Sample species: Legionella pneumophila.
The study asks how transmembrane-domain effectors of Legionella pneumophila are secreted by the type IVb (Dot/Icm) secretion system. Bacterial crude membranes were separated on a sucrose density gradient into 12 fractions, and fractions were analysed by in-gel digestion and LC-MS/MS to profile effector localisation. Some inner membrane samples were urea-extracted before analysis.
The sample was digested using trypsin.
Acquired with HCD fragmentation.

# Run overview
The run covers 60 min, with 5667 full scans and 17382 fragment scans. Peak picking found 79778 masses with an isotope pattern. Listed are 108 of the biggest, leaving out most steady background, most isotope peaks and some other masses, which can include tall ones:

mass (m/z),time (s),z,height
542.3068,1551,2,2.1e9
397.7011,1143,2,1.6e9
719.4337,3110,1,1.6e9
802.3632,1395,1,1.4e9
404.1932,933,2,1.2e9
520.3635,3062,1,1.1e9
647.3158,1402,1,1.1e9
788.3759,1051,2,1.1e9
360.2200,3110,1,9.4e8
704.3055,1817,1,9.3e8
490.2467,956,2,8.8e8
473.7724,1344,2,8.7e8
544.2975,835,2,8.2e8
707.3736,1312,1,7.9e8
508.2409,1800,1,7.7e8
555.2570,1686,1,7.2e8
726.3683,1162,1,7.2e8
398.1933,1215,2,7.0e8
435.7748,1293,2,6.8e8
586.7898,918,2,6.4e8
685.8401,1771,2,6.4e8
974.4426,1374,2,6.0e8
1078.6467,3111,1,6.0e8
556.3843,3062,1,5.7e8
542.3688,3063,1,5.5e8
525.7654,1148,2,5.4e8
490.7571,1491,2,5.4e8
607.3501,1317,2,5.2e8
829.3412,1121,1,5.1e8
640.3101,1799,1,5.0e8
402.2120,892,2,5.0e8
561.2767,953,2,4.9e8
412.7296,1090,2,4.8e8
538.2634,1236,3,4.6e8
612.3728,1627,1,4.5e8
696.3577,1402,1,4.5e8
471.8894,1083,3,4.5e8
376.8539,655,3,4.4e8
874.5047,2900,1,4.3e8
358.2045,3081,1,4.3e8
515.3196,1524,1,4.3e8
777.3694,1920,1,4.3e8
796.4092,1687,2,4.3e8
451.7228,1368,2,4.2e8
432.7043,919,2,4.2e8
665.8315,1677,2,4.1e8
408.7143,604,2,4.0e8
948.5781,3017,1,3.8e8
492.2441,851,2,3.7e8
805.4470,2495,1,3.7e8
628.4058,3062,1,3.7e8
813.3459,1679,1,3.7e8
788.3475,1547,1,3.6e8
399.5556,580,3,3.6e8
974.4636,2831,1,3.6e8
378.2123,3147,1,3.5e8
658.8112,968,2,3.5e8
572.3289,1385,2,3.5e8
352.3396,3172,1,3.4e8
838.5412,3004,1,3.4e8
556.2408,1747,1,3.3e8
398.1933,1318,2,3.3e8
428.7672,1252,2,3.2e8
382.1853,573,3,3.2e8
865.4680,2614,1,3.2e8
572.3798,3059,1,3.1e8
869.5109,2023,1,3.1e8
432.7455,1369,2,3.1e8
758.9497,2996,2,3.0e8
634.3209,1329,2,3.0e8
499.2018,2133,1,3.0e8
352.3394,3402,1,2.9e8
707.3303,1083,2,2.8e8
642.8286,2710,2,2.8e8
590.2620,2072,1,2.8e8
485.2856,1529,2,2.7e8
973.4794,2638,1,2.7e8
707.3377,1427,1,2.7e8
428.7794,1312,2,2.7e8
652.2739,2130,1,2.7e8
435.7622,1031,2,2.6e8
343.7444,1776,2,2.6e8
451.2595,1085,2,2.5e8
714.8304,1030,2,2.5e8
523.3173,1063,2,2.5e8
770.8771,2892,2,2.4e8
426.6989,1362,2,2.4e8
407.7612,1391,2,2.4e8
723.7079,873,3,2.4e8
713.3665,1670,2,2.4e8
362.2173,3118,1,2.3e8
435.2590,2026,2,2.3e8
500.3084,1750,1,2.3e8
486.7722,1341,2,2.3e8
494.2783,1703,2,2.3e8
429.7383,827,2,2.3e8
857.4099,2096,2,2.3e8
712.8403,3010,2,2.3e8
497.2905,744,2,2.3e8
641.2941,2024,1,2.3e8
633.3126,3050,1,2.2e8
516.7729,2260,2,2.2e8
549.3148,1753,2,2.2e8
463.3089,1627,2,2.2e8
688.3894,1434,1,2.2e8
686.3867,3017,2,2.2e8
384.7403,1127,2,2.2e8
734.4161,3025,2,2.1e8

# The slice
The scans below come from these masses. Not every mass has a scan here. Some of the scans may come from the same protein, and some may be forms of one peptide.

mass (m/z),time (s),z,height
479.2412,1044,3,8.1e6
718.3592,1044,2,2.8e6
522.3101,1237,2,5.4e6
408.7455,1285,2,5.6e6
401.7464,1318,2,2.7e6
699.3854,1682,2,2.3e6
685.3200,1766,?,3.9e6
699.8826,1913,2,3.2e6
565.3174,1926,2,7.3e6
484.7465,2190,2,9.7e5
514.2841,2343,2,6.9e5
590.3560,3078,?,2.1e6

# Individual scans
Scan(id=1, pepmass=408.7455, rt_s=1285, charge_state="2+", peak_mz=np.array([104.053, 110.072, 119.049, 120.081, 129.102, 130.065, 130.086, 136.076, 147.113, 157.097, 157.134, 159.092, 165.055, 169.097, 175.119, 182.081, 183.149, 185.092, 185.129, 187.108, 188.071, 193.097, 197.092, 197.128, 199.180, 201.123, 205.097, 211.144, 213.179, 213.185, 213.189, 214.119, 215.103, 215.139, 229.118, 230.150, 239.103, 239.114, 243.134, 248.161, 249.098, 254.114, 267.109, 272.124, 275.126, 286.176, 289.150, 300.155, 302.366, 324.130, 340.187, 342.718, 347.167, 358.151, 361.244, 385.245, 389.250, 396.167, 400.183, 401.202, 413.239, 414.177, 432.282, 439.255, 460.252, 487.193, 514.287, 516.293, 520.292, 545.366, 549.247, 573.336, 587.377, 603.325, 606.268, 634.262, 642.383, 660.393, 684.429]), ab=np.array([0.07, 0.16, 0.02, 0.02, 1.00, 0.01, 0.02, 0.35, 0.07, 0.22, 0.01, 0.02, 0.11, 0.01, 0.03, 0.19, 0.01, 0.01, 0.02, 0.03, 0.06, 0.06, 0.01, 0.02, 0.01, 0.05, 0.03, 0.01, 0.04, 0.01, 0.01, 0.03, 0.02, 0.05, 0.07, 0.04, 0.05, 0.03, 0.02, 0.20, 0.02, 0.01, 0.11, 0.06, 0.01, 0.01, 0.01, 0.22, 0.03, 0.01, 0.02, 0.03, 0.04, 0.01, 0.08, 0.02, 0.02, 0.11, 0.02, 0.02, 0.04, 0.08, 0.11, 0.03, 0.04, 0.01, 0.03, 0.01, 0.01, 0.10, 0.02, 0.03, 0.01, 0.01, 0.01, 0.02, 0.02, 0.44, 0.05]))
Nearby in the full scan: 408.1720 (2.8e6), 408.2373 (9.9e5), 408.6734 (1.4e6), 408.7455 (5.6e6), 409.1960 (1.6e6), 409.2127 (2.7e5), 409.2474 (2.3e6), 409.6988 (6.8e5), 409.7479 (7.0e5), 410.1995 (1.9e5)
Annotation:
147.11  y1
248.16  y2
361.24  y3
432.28  y4
545.37  y5
660.39  y6
157.10  b2
272.12  b3
130.09  y1-NH3
230.15  y2-H2O
642.38  y6-H2O
254.11  b3-H2O
129.10  a2
157.13  LA-CO internal
185.13  LA internal
187.11  VD-CO internal
197.13  IT-H2O internal
201.12  DL-CO internal
215.10  VD internal
215.14  IT internal
229.12  DL internal
286.18  AIT internal
300.16  DLA internal
413.24  DLAI internal
Best hit: GVDLAITK
Estimated probability: 0.95
Protein: Lipoprotein-releasing system ATP-binding protein LolD (lolD, Q5ZT78)

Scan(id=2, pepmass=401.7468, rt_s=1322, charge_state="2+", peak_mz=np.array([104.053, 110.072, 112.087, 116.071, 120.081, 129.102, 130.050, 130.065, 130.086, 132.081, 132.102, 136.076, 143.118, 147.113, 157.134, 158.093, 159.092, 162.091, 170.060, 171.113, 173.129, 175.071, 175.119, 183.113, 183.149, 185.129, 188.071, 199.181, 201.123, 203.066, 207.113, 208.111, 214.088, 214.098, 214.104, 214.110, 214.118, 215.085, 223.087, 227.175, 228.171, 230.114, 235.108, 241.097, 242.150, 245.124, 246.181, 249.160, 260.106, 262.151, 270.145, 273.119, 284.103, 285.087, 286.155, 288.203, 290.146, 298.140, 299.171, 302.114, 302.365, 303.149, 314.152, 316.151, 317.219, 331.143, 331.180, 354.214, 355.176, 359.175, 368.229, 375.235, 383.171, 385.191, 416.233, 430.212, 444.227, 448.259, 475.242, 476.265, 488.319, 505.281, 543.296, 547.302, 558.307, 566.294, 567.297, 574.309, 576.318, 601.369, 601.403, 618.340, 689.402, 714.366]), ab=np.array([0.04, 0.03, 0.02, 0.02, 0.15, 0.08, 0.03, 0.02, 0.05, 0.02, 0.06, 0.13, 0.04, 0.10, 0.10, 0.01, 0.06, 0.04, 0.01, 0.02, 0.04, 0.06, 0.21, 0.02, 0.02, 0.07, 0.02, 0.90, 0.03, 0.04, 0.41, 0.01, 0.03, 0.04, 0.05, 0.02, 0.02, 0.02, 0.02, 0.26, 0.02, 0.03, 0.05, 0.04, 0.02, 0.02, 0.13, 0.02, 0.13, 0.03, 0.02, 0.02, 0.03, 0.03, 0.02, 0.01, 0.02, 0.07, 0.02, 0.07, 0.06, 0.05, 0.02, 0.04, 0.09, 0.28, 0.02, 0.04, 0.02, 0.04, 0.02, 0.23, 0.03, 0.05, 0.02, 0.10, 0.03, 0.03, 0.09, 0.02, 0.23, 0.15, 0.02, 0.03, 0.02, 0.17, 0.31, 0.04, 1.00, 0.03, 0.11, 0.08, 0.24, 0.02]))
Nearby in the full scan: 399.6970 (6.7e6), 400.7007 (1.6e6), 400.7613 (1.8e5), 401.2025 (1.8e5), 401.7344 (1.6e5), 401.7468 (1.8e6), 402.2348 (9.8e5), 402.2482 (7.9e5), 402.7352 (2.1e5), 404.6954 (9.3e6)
Annotation:
147.11  y1
246.18  y2
317.22  y3
448.26  y4
505.28  y5
576.32  y6
689.40  y7
227.18  b2
129.10  y1-H2O
130.09  y1-NH3
228.17  y2-H2O
199.18  a2
242.15  LAG internal
260.11  AGM internal
331.14  AGMA internal
359.18  GMAV internal
104.05  immonium M
Best hit: LLAGMAVK
Estimated probability: 0.99
Protein: Lipoprotein-releasing system ATP-binding protein LolD (lolD, Q5ZT78)

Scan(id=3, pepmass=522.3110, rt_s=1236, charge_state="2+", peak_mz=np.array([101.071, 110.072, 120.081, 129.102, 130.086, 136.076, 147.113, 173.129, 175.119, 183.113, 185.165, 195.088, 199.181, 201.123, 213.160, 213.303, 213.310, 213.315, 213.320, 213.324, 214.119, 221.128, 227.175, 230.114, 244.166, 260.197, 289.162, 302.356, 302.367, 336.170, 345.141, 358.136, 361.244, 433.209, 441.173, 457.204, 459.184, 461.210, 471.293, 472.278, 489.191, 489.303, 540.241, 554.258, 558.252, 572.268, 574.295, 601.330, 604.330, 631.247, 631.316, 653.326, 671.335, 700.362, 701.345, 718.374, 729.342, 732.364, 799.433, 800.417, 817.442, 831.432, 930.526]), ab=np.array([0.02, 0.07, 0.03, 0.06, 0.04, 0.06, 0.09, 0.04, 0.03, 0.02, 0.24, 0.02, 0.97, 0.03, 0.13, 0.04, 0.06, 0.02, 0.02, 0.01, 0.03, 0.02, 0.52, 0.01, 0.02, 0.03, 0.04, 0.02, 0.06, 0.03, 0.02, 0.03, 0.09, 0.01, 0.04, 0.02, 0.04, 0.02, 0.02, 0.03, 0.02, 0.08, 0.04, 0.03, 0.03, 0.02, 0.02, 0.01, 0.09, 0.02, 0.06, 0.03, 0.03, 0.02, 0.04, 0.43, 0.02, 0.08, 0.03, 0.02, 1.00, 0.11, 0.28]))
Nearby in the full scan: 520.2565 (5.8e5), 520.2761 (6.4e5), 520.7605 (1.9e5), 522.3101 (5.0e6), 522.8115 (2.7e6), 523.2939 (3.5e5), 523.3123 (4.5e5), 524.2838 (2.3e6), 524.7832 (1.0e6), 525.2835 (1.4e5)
Annotation:
147.11  y1
260.20  y2
361.24  y3
489.30  y4
604.33  y5
718.37  y6
817.44  y7
930.53  y8
227.18  b2
129.10  y1-H2O
130.09  y1-NH3
471.29  y4-H2O
472.28  y4-NH3
700.36  y6-H2O
701.35  y6-NH3
799.43  y7-H2O
800.42  y7-NH3
199.18  a2
185.17  LV-CO internal
213.16  LV internal
214.12  VN internal
230.11  QT internal
345.14  DQT internal
358.14  NDQ internal
457.20  VNDQ internal
459.18  NDQT internal
101.07  immonium Q
Best hit: ILVNDQTLK
Estimated probability: 0.99
Protein: Oligopeptide transporter (lpg0713, Q5ZXL8)

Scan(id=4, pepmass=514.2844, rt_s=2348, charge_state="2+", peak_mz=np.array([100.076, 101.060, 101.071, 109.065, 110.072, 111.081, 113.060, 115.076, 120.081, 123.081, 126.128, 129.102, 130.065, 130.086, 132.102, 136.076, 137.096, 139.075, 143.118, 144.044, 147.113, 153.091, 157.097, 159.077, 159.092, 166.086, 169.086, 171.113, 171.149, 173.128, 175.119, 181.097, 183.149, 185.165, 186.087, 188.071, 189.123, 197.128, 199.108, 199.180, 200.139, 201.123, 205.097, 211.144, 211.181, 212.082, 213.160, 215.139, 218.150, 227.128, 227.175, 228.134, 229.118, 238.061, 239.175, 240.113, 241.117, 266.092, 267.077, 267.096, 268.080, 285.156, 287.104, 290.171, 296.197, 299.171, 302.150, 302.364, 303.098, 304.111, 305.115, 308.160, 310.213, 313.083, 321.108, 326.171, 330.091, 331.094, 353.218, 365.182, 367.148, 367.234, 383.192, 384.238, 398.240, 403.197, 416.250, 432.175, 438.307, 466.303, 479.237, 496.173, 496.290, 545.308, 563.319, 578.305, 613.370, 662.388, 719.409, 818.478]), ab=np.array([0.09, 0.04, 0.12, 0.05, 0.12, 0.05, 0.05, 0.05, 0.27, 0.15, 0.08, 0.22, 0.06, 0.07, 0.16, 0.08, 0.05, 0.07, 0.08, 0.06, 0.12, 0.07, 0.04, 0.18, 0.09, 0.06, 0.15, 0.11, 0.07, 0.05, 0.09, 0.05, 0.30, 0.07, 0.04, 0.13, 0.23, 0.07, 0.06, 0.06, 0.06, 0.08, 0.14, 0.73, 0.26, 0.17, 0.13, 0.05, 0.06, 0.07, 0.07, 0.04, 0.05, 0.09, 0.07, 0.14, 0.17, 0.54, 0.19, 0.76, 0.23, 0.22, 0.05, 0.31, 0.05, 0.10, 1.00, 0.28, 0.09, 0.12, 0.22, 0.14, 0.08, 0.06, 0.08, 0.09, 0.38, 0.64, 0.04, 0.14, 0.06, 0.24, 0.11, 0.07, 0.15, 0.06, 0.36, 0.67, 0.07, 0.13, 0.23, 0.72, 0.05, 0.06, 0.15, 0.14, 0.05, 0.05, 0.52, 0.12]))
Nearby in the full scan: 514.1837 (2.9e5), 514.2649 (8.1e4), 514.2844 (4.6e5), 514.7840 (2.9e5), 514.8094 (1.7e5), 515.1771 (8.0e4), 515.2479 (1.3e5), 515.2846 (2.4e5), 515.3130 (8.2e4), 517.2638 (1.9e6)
Annotation:
205.10  y1
302.15  y2
403.20  y3
157.10  b2
285.16  b3
398.24  b4
129.10  a2
101.07  immonium Q
159.09  immonium W
Best hit: VGQLVGATPW
Estimated probability: 0.80
Protein: Oligopeptide transporter (lpg0713, Q5ZXL8), if the peptide is right

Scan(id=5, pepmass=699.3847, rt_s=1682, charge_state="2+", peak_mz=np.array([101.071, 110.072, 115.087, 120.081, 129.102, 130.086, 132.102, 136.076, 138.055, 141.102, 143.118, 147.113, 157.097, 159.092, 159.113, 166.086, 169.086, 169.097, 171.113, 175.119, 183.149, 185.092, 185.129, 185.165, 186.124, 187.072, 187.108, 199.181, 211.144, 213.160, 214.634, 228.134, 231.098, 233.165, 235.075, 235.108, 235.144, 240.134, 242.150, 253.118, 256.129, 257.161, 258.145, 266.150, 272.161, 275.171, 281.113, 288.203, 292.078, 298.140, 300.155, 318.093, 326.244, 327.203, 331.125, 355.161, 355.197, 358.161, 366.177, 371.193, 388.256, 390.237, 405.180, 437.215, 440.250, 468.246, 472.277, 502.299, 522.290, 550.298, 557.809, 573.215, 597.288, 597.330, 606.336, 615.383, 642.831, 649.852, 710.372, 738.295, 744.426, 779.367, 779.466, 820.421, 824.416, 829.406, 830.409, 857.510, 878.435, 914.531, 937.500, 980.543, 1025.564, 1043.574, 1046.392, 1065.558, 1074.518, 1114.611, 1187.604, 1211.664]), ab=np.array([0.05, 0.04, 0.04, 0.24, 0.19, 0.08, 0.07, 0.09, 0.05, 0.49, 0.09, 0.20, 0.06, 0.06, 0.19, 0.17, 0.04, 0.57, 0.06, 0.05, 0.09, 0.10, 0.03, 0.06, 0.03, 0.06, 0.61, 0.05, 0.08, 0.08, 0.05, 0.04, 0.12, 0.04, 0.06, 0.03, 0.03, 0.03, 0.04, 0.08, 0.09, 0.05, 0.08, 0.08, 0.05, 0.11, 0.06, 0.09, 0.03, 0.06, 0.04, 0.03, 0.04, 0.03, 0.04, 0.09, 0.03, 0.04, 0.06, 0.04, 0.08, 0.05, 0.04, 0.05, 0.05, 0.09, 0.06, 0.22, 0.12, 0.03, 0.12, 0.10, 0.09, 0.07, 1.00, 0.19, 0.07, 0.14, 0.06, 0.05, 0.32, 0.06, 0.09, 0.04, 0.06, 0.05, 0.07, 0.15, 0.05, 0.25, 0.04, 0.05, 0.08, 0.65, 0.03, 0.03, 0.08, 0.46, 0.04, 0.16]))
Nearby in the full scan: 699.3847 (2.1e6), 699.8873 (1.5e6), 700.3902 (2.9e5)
Annotation:
147.11  y1
275.17  y2
388.26  y3
502.30  y4
615.38  y5
744.43  y6
857.51  y7
914.53  y8
1043.57  y9
522.29  y9^2
1114.61  y10
557.81  y10^2
1211.66  y11
606.34  y11^2
649.85  y12^2
187.11  b2
355.20  b4
129.10  y1-H2O
130.09  y1-NH3
257.16  y2-H2O
258.15  y2-NH3
1025.56  y9-H2O
597.33  y11-H2O^2
169.10  b2-H2O
266.15  b3-H2O
159.11  a2
327.20  a4
143.12  GI-CO internal
157.10  SP-CO internal
171.11  GI internal
185.09  SP internal
187.07  EG internal
228.13  IN internal
242.15  LQ internal
256.13  SPA internal
298.14  PAE internal
300.16  EGI internal
355.16  PAEG internal
371.19  AEGI internal
468.25  PAEGI internal
597.29  PAEGIE internal
101.07  immonium Q
Best hit: VSPAEGIEINLQK
Estimated probability: 0.99
Protein: Sec translocon accessory complex subunit YajC (yajC, A0A129BXR8)

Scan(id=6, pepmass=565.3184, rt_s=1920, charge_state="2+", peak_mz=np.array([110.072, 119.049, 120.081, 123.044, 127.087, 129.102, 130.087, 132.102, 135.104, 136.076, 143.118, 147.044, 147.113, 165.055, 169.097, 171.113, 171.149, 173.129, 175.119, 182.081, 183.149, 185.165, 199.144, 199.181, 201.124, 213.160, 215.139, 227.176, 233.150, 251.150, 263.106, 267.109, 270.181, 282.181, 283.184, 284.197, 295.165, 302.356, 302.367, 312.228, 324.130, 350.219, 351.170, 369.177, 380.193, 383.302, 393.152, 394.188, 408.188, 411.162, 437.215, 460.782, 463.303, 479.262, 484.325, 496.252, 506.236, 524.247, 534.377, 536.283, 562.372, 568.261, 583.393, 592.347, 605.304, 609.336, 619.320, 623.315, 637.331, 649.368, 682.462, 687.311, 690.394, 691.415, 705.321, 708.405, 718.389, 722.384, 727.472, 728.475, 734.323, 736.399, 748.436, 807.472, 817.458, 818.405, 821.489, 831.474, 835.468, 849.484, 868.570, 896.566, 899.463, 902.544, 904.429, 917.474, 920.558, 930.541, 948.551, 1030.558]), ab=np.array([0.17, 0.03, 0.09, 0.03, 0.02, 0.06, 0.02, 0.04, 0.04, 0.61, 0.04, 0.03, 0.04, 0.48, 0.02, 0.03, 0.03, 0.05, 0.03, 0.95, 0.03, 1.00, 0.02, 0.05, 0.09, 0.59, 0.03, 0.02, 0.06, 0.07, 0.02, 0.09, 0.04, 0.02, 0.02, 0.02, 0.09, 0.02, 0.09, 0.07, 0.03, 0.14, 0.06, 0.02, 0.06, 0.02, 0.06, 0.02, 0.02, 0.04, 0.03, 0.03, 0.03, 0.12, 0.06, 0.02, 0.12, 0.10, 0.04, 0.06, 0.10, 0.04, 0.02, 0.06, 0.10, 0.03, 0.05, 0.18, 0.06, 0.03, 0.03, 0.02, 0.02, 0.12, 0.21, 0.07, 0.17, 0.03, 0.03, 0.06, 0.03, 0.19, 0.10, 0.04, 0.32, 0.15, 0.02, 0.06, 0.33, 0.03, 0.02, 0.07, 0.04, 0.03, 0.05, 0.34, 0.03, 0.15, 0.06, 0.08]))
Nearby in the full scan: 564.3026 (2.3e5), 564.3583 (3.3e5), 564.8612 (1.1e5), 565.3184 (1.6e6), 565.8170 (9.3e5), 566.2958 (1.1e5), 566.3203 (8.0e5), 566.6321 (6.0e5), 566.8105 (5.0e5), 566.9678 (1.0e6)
Annotation:
182.08  y1
295.17  y2
568.26  y5
705.32  y6
818.41  y7
917.47  y8
1030.56  y9
213.16  b2
312.23  b3
562.37  b5
691.42  b6
748.44  b7
835.47  b8
948.55  b9
687.31  y6-H2O
899.46  y8-H2O
817.46  b8-H2O
930.54  b9-H2O
185.17  a2
534.38  a5
807.47  a8
920.56  a9
173.13  SL-CO internal
201.12  SL internal
251.15  LH internal
267.11  HE internal
324.13  HEG internal
350.22  VLH internal
380.19  LHE internal
411.16  HEGS internal
437.22  LHEG internal
463.30  LVLH internal
479.26  VLHE internal
110.07  immonium H
136.08  immonium Y
Best hit: VLVLHEGSLY
Estimated probability: 0.99
Protein: Lipoprotein-releasing system ATP-binding protein LolD (lolD, Q5ZT78)

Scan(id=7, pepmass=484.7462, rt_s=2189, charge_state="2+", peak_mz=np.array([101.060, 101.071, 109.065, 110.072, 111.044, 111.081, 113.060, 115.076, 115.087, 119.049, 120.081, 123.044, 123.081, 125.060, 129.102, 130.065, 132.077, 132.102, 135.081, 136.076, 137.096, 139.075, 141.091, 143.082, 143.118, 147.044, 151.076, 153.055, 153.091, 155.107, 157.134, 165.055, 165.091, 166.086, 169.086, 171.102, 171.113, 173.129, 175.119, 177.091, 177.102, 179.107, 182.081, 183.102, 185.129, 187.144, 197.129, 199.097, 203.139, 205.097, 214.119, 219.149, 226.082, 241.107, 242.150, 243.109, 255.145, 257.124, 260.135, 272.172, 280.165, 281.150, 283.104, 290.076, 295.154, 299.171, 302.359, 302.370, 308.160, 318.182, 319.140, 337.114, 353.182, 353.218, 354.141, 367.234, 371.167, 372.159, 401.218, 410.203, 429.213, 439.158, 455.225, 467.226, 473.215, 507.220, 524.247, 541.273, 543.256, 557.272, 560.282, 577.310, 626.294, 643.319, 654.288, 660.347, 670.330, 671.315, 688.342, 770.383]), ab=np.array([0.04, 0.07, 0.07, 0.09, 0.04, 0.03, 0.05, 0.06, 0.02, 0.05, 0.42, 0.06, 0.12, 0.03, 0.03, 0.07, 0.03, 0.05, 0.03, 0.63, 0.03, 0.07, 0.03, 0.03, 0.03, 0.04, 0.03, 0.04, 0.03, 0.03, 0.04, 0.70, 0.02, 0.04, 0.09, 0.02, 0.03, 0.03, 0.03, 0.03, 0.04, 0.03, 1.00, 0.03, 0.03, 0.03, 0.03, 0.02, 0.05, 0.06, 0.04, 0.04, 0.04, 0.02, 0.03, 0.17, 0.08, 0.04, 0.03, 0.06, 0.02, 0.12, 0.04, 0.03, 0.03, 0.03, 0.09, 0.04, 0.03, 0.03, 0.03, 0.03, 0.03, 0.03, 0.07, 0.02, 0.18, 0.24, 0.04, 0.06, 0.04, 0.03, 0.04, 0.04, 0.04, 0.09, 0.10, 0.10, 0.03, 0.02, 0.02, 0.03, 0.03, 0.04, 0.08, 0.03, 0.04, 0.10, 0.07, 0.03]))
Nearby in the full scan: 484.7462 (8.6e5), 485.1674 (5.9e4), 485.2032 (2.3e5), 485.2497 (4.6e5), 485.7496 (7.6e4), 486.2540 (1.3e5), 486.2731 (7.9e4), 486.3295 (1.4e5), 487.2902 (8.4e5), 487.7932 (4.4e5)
Annotation:
182.08  y1
281.15  y2
243.11  b2
371.17  b3
541.27  b5
688.34  b6
226.08  b2-NH3
354.14  b3-NH3
467.23  b4-NH3
524.25  b5-NH3
670.33  b6-H2O
671.32  b6-NH3
770.38  b7-NH3
660.35  a6
143.12  LG-CO internal
171.11  LG internal
177.10  GF-CO internal
205.10  GF internal
242.15  QL internal
257.12  QQ internal
299.17  QLG internal
318.18  LGF internal
101.07  immonium Q
120.08  immonium F
136.08  immonium Y
Best hit: NQQLGFVY
Estimated probability: 0.95
Protein: Lipoprotein-releasing system ATP-binding protein LolD (lolD, Q5ZT78)

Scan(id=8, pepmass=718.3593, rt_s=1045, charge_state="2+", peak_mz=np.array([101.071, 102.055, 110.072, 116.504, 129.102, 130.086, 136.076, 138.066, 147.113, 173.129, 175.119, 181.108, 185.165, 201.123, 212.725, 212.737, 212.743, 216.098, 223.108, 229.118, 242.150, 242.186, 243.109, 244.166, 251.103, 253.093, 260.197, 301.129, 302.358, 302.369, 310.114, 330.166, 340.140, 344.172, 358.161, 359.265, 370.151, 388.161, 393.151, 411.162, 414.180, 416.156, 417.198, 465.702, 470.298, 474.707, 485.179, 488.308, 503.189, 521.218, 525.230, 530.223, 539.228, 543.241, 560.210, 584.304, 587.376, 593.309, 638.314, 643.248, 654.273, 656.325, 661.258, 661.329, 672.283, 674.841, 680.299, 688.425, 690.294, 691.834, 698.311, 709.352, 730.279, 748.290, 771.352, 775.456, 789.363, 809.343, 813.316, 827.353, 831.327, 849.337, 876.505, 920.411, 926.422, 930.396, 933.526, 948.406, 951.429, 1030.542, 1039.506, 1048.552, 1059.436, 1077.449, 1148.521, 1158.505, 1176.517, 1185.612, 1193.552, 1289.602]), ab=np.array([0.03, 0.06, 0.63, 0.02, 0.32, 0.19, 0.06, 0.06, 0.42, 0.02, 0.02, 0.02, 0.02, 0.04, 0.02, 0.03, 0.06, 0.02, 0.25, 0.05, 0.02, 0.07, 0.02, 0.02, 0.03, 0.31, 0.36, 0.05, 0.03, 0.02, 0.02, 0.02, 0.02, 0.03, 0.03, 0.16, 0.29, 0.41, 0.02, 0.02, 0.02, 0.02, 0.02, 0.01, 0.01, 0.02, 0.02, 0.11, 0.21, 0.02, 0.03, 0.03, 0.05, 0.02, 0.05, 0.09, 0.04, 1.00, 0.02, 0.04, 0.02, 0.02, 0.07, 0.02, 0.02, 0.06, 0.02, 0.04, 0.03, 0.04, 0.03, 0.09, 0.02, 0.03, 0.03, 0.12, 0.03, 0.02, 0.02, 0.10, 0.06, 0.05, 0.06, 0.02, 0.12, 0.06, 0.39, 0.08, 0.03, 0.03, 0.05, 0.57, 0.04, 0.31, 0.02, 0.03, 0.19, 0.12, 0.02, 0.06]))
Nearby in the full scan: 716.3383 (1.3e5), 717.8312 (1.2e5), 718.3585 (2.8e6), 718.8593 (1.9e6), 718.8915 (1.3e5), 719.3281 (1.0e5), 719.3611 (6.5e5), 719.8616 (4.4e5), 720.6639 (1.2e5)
Annotation:
147.11  y1
260.20  y2
359.27  y3
488.31  y4
587.38  y5
688.43  y6
775.46  y7
876.51  y8
933.53  y9
1048.55  y10
1185.61  y11
593.31  y11^2
674.84  y12^2
251.10  b2
388.16  b3
503.19  b4
560.21  b5
661.26  b6
748.29  b7
849.34  b8
948.41  b9
474.71  b9^2
1077.45  b10
539.23  b10^2
1176.52  b11
1289.60  b12
129.10  y1-H2O
130.09  y1-NH3
242.19  y2-H2O
470.30  y4-H2O
1030.54  y10-H2O
584.30  y11-H2O^2
370.15  b3-H2O
485.18  b4-H2O
643.25  b6-H2O
730.28  b7-H2O
831.33  b8-H2O
930.40  b9-H2O
465.70  b9-H2O^2
1059.44  b10-H2O
530.22  b10-H2O^2
1158.51  b11-H2O
223.11  a2
920.41  a9
1148.52  a11
709.35  precursor-H2O^2
173.13  TV-CO internal
201.12  TV internal
229.12  VE internal
253.09  HD internal
301.13  YH internal
310.11  HDG internal
330.17  TVE internal
411.16  HDGT internal
416.16  YHD internal
417.20  STVE internal
102.06  immonium E
110.07  immonium H
136.08  immonium Y
Best hit: SYHDGTSTVEVLK
Estimated probability: 0.99
Protein: Lipoprotein-releasing system ATP-binding protein LolD (lolD, Q5ZT78)

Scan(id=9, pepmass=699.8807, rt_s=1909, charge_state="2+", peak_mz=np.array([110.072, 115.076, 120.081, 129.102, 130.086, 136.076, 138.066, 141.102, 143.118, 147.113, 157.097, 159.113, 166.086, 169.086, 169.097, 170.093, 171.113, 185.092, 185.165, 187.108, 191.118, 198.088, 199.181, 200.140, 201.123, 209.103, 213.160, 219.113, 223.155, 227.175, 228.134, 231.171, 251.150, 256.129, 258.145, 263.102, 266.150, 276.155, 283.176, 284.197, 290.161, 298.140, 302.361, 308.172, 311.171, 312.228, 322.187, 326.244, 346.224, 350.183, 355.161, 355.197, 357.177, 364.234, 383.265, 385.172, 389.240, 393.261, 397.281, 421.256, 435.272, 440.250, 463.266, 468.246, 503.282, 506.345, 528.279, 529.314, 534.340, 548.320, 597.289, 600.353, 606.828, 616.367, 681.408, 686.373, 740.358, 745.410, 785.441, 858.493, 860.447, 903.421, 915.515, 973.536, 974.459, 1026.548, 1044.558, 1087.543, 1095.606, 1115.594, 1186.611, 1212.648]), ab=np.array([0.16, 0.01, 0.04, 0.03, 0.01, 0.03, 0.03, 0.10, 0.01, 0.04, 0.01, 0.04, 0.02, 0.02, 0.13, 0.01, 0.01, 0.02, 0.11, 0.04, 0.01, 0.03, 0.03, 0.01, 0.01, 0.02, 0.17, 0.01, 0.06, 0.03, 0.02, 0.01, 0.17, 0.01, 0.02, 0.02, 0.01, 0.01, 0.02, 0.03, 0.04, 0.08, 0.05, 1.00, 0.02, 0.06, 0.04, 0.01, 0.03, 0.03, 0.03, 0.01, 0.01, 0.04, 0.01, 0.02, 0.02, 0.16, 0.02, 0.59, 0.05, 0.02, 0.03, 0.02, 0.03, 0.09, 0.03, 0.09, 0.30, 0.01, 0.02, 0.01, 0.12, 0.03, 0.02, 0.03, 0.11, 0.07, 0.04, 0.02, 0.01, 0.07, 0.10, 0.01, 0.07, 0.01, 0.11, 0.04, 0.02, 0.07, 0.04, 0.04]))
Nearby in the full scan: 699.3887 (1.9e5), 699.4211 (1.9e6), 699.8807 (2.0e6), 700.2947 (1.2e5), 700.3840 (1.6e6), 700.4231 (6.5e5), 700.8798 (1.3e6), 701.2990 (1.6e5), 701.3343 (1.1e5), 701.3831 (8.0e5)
Compared with scan 5, this peptide measures about 0.99 Da heavier. Shared peaks include that scan's b2, b4 and y1. Moved by the same mass: scan 5's y2 to 276.16, y3 to 389.24, y4 to 503.28, y5 to 616.37, y6 to 745.41.
Annotation:
147.11  y1
276.16  y2
389.24  y3
503.28  y4
616.37  y5
745.41  y6
858.49  y7
915.52  y8
1044.56  y9
1115.59  y10
1212.65  y11
606.83  y11^2
187.11  b2
355.20  b4
129.10  y1-H2O
130.09  y1-NH3
258.15  y2-H2O
1026.55  y9-H2O
169.10  b2-H2O
266.15  b3-H2O
159.11  a2
Best hit: VSPAEGIEINLQ(deam)K
Estimated probability: 0.99
Protein: Sec translocon accessory complex subunit YajC (yajC, A0A129BXR8)

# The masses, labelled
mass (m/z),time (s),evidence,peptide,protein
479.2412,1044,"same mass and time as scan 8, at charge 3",SYHDGTSTVEVLK,lolD
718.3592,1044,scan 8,SYHDGTSTVEVLK,lolD
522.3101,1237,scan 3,ILVNDQTLK,Oligopeptide transporter (Q5ZXL8)
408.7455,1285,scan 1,GVDLAITK,lolD
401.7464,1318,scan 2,LLAGMAVK,lolD
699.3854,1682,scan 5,VSPAEGIEINLQK,yajC
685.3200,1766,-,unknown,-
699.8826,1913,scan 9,VSPAEGIEINLQ(deam)K,yajC
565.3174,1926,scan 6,VLVLHEGSLY,lolD
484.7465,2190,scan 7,NQQLGFVY,lolD
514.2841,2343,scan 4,VGQLVGATPW (uncertain),"Oligopeptide transporter (Q5ZXL8), if the peptide is right"
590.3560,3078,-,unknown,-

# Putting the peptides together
- Scans 1, 2, 6, 7 and 8: 5 peptides of Lipoprotein-releasing system ATP-binding protein LolD (lolD, Q5ZT78). These scans cover residues 14-34, 86-93, 113-120 and 215-224 of its 227 residues.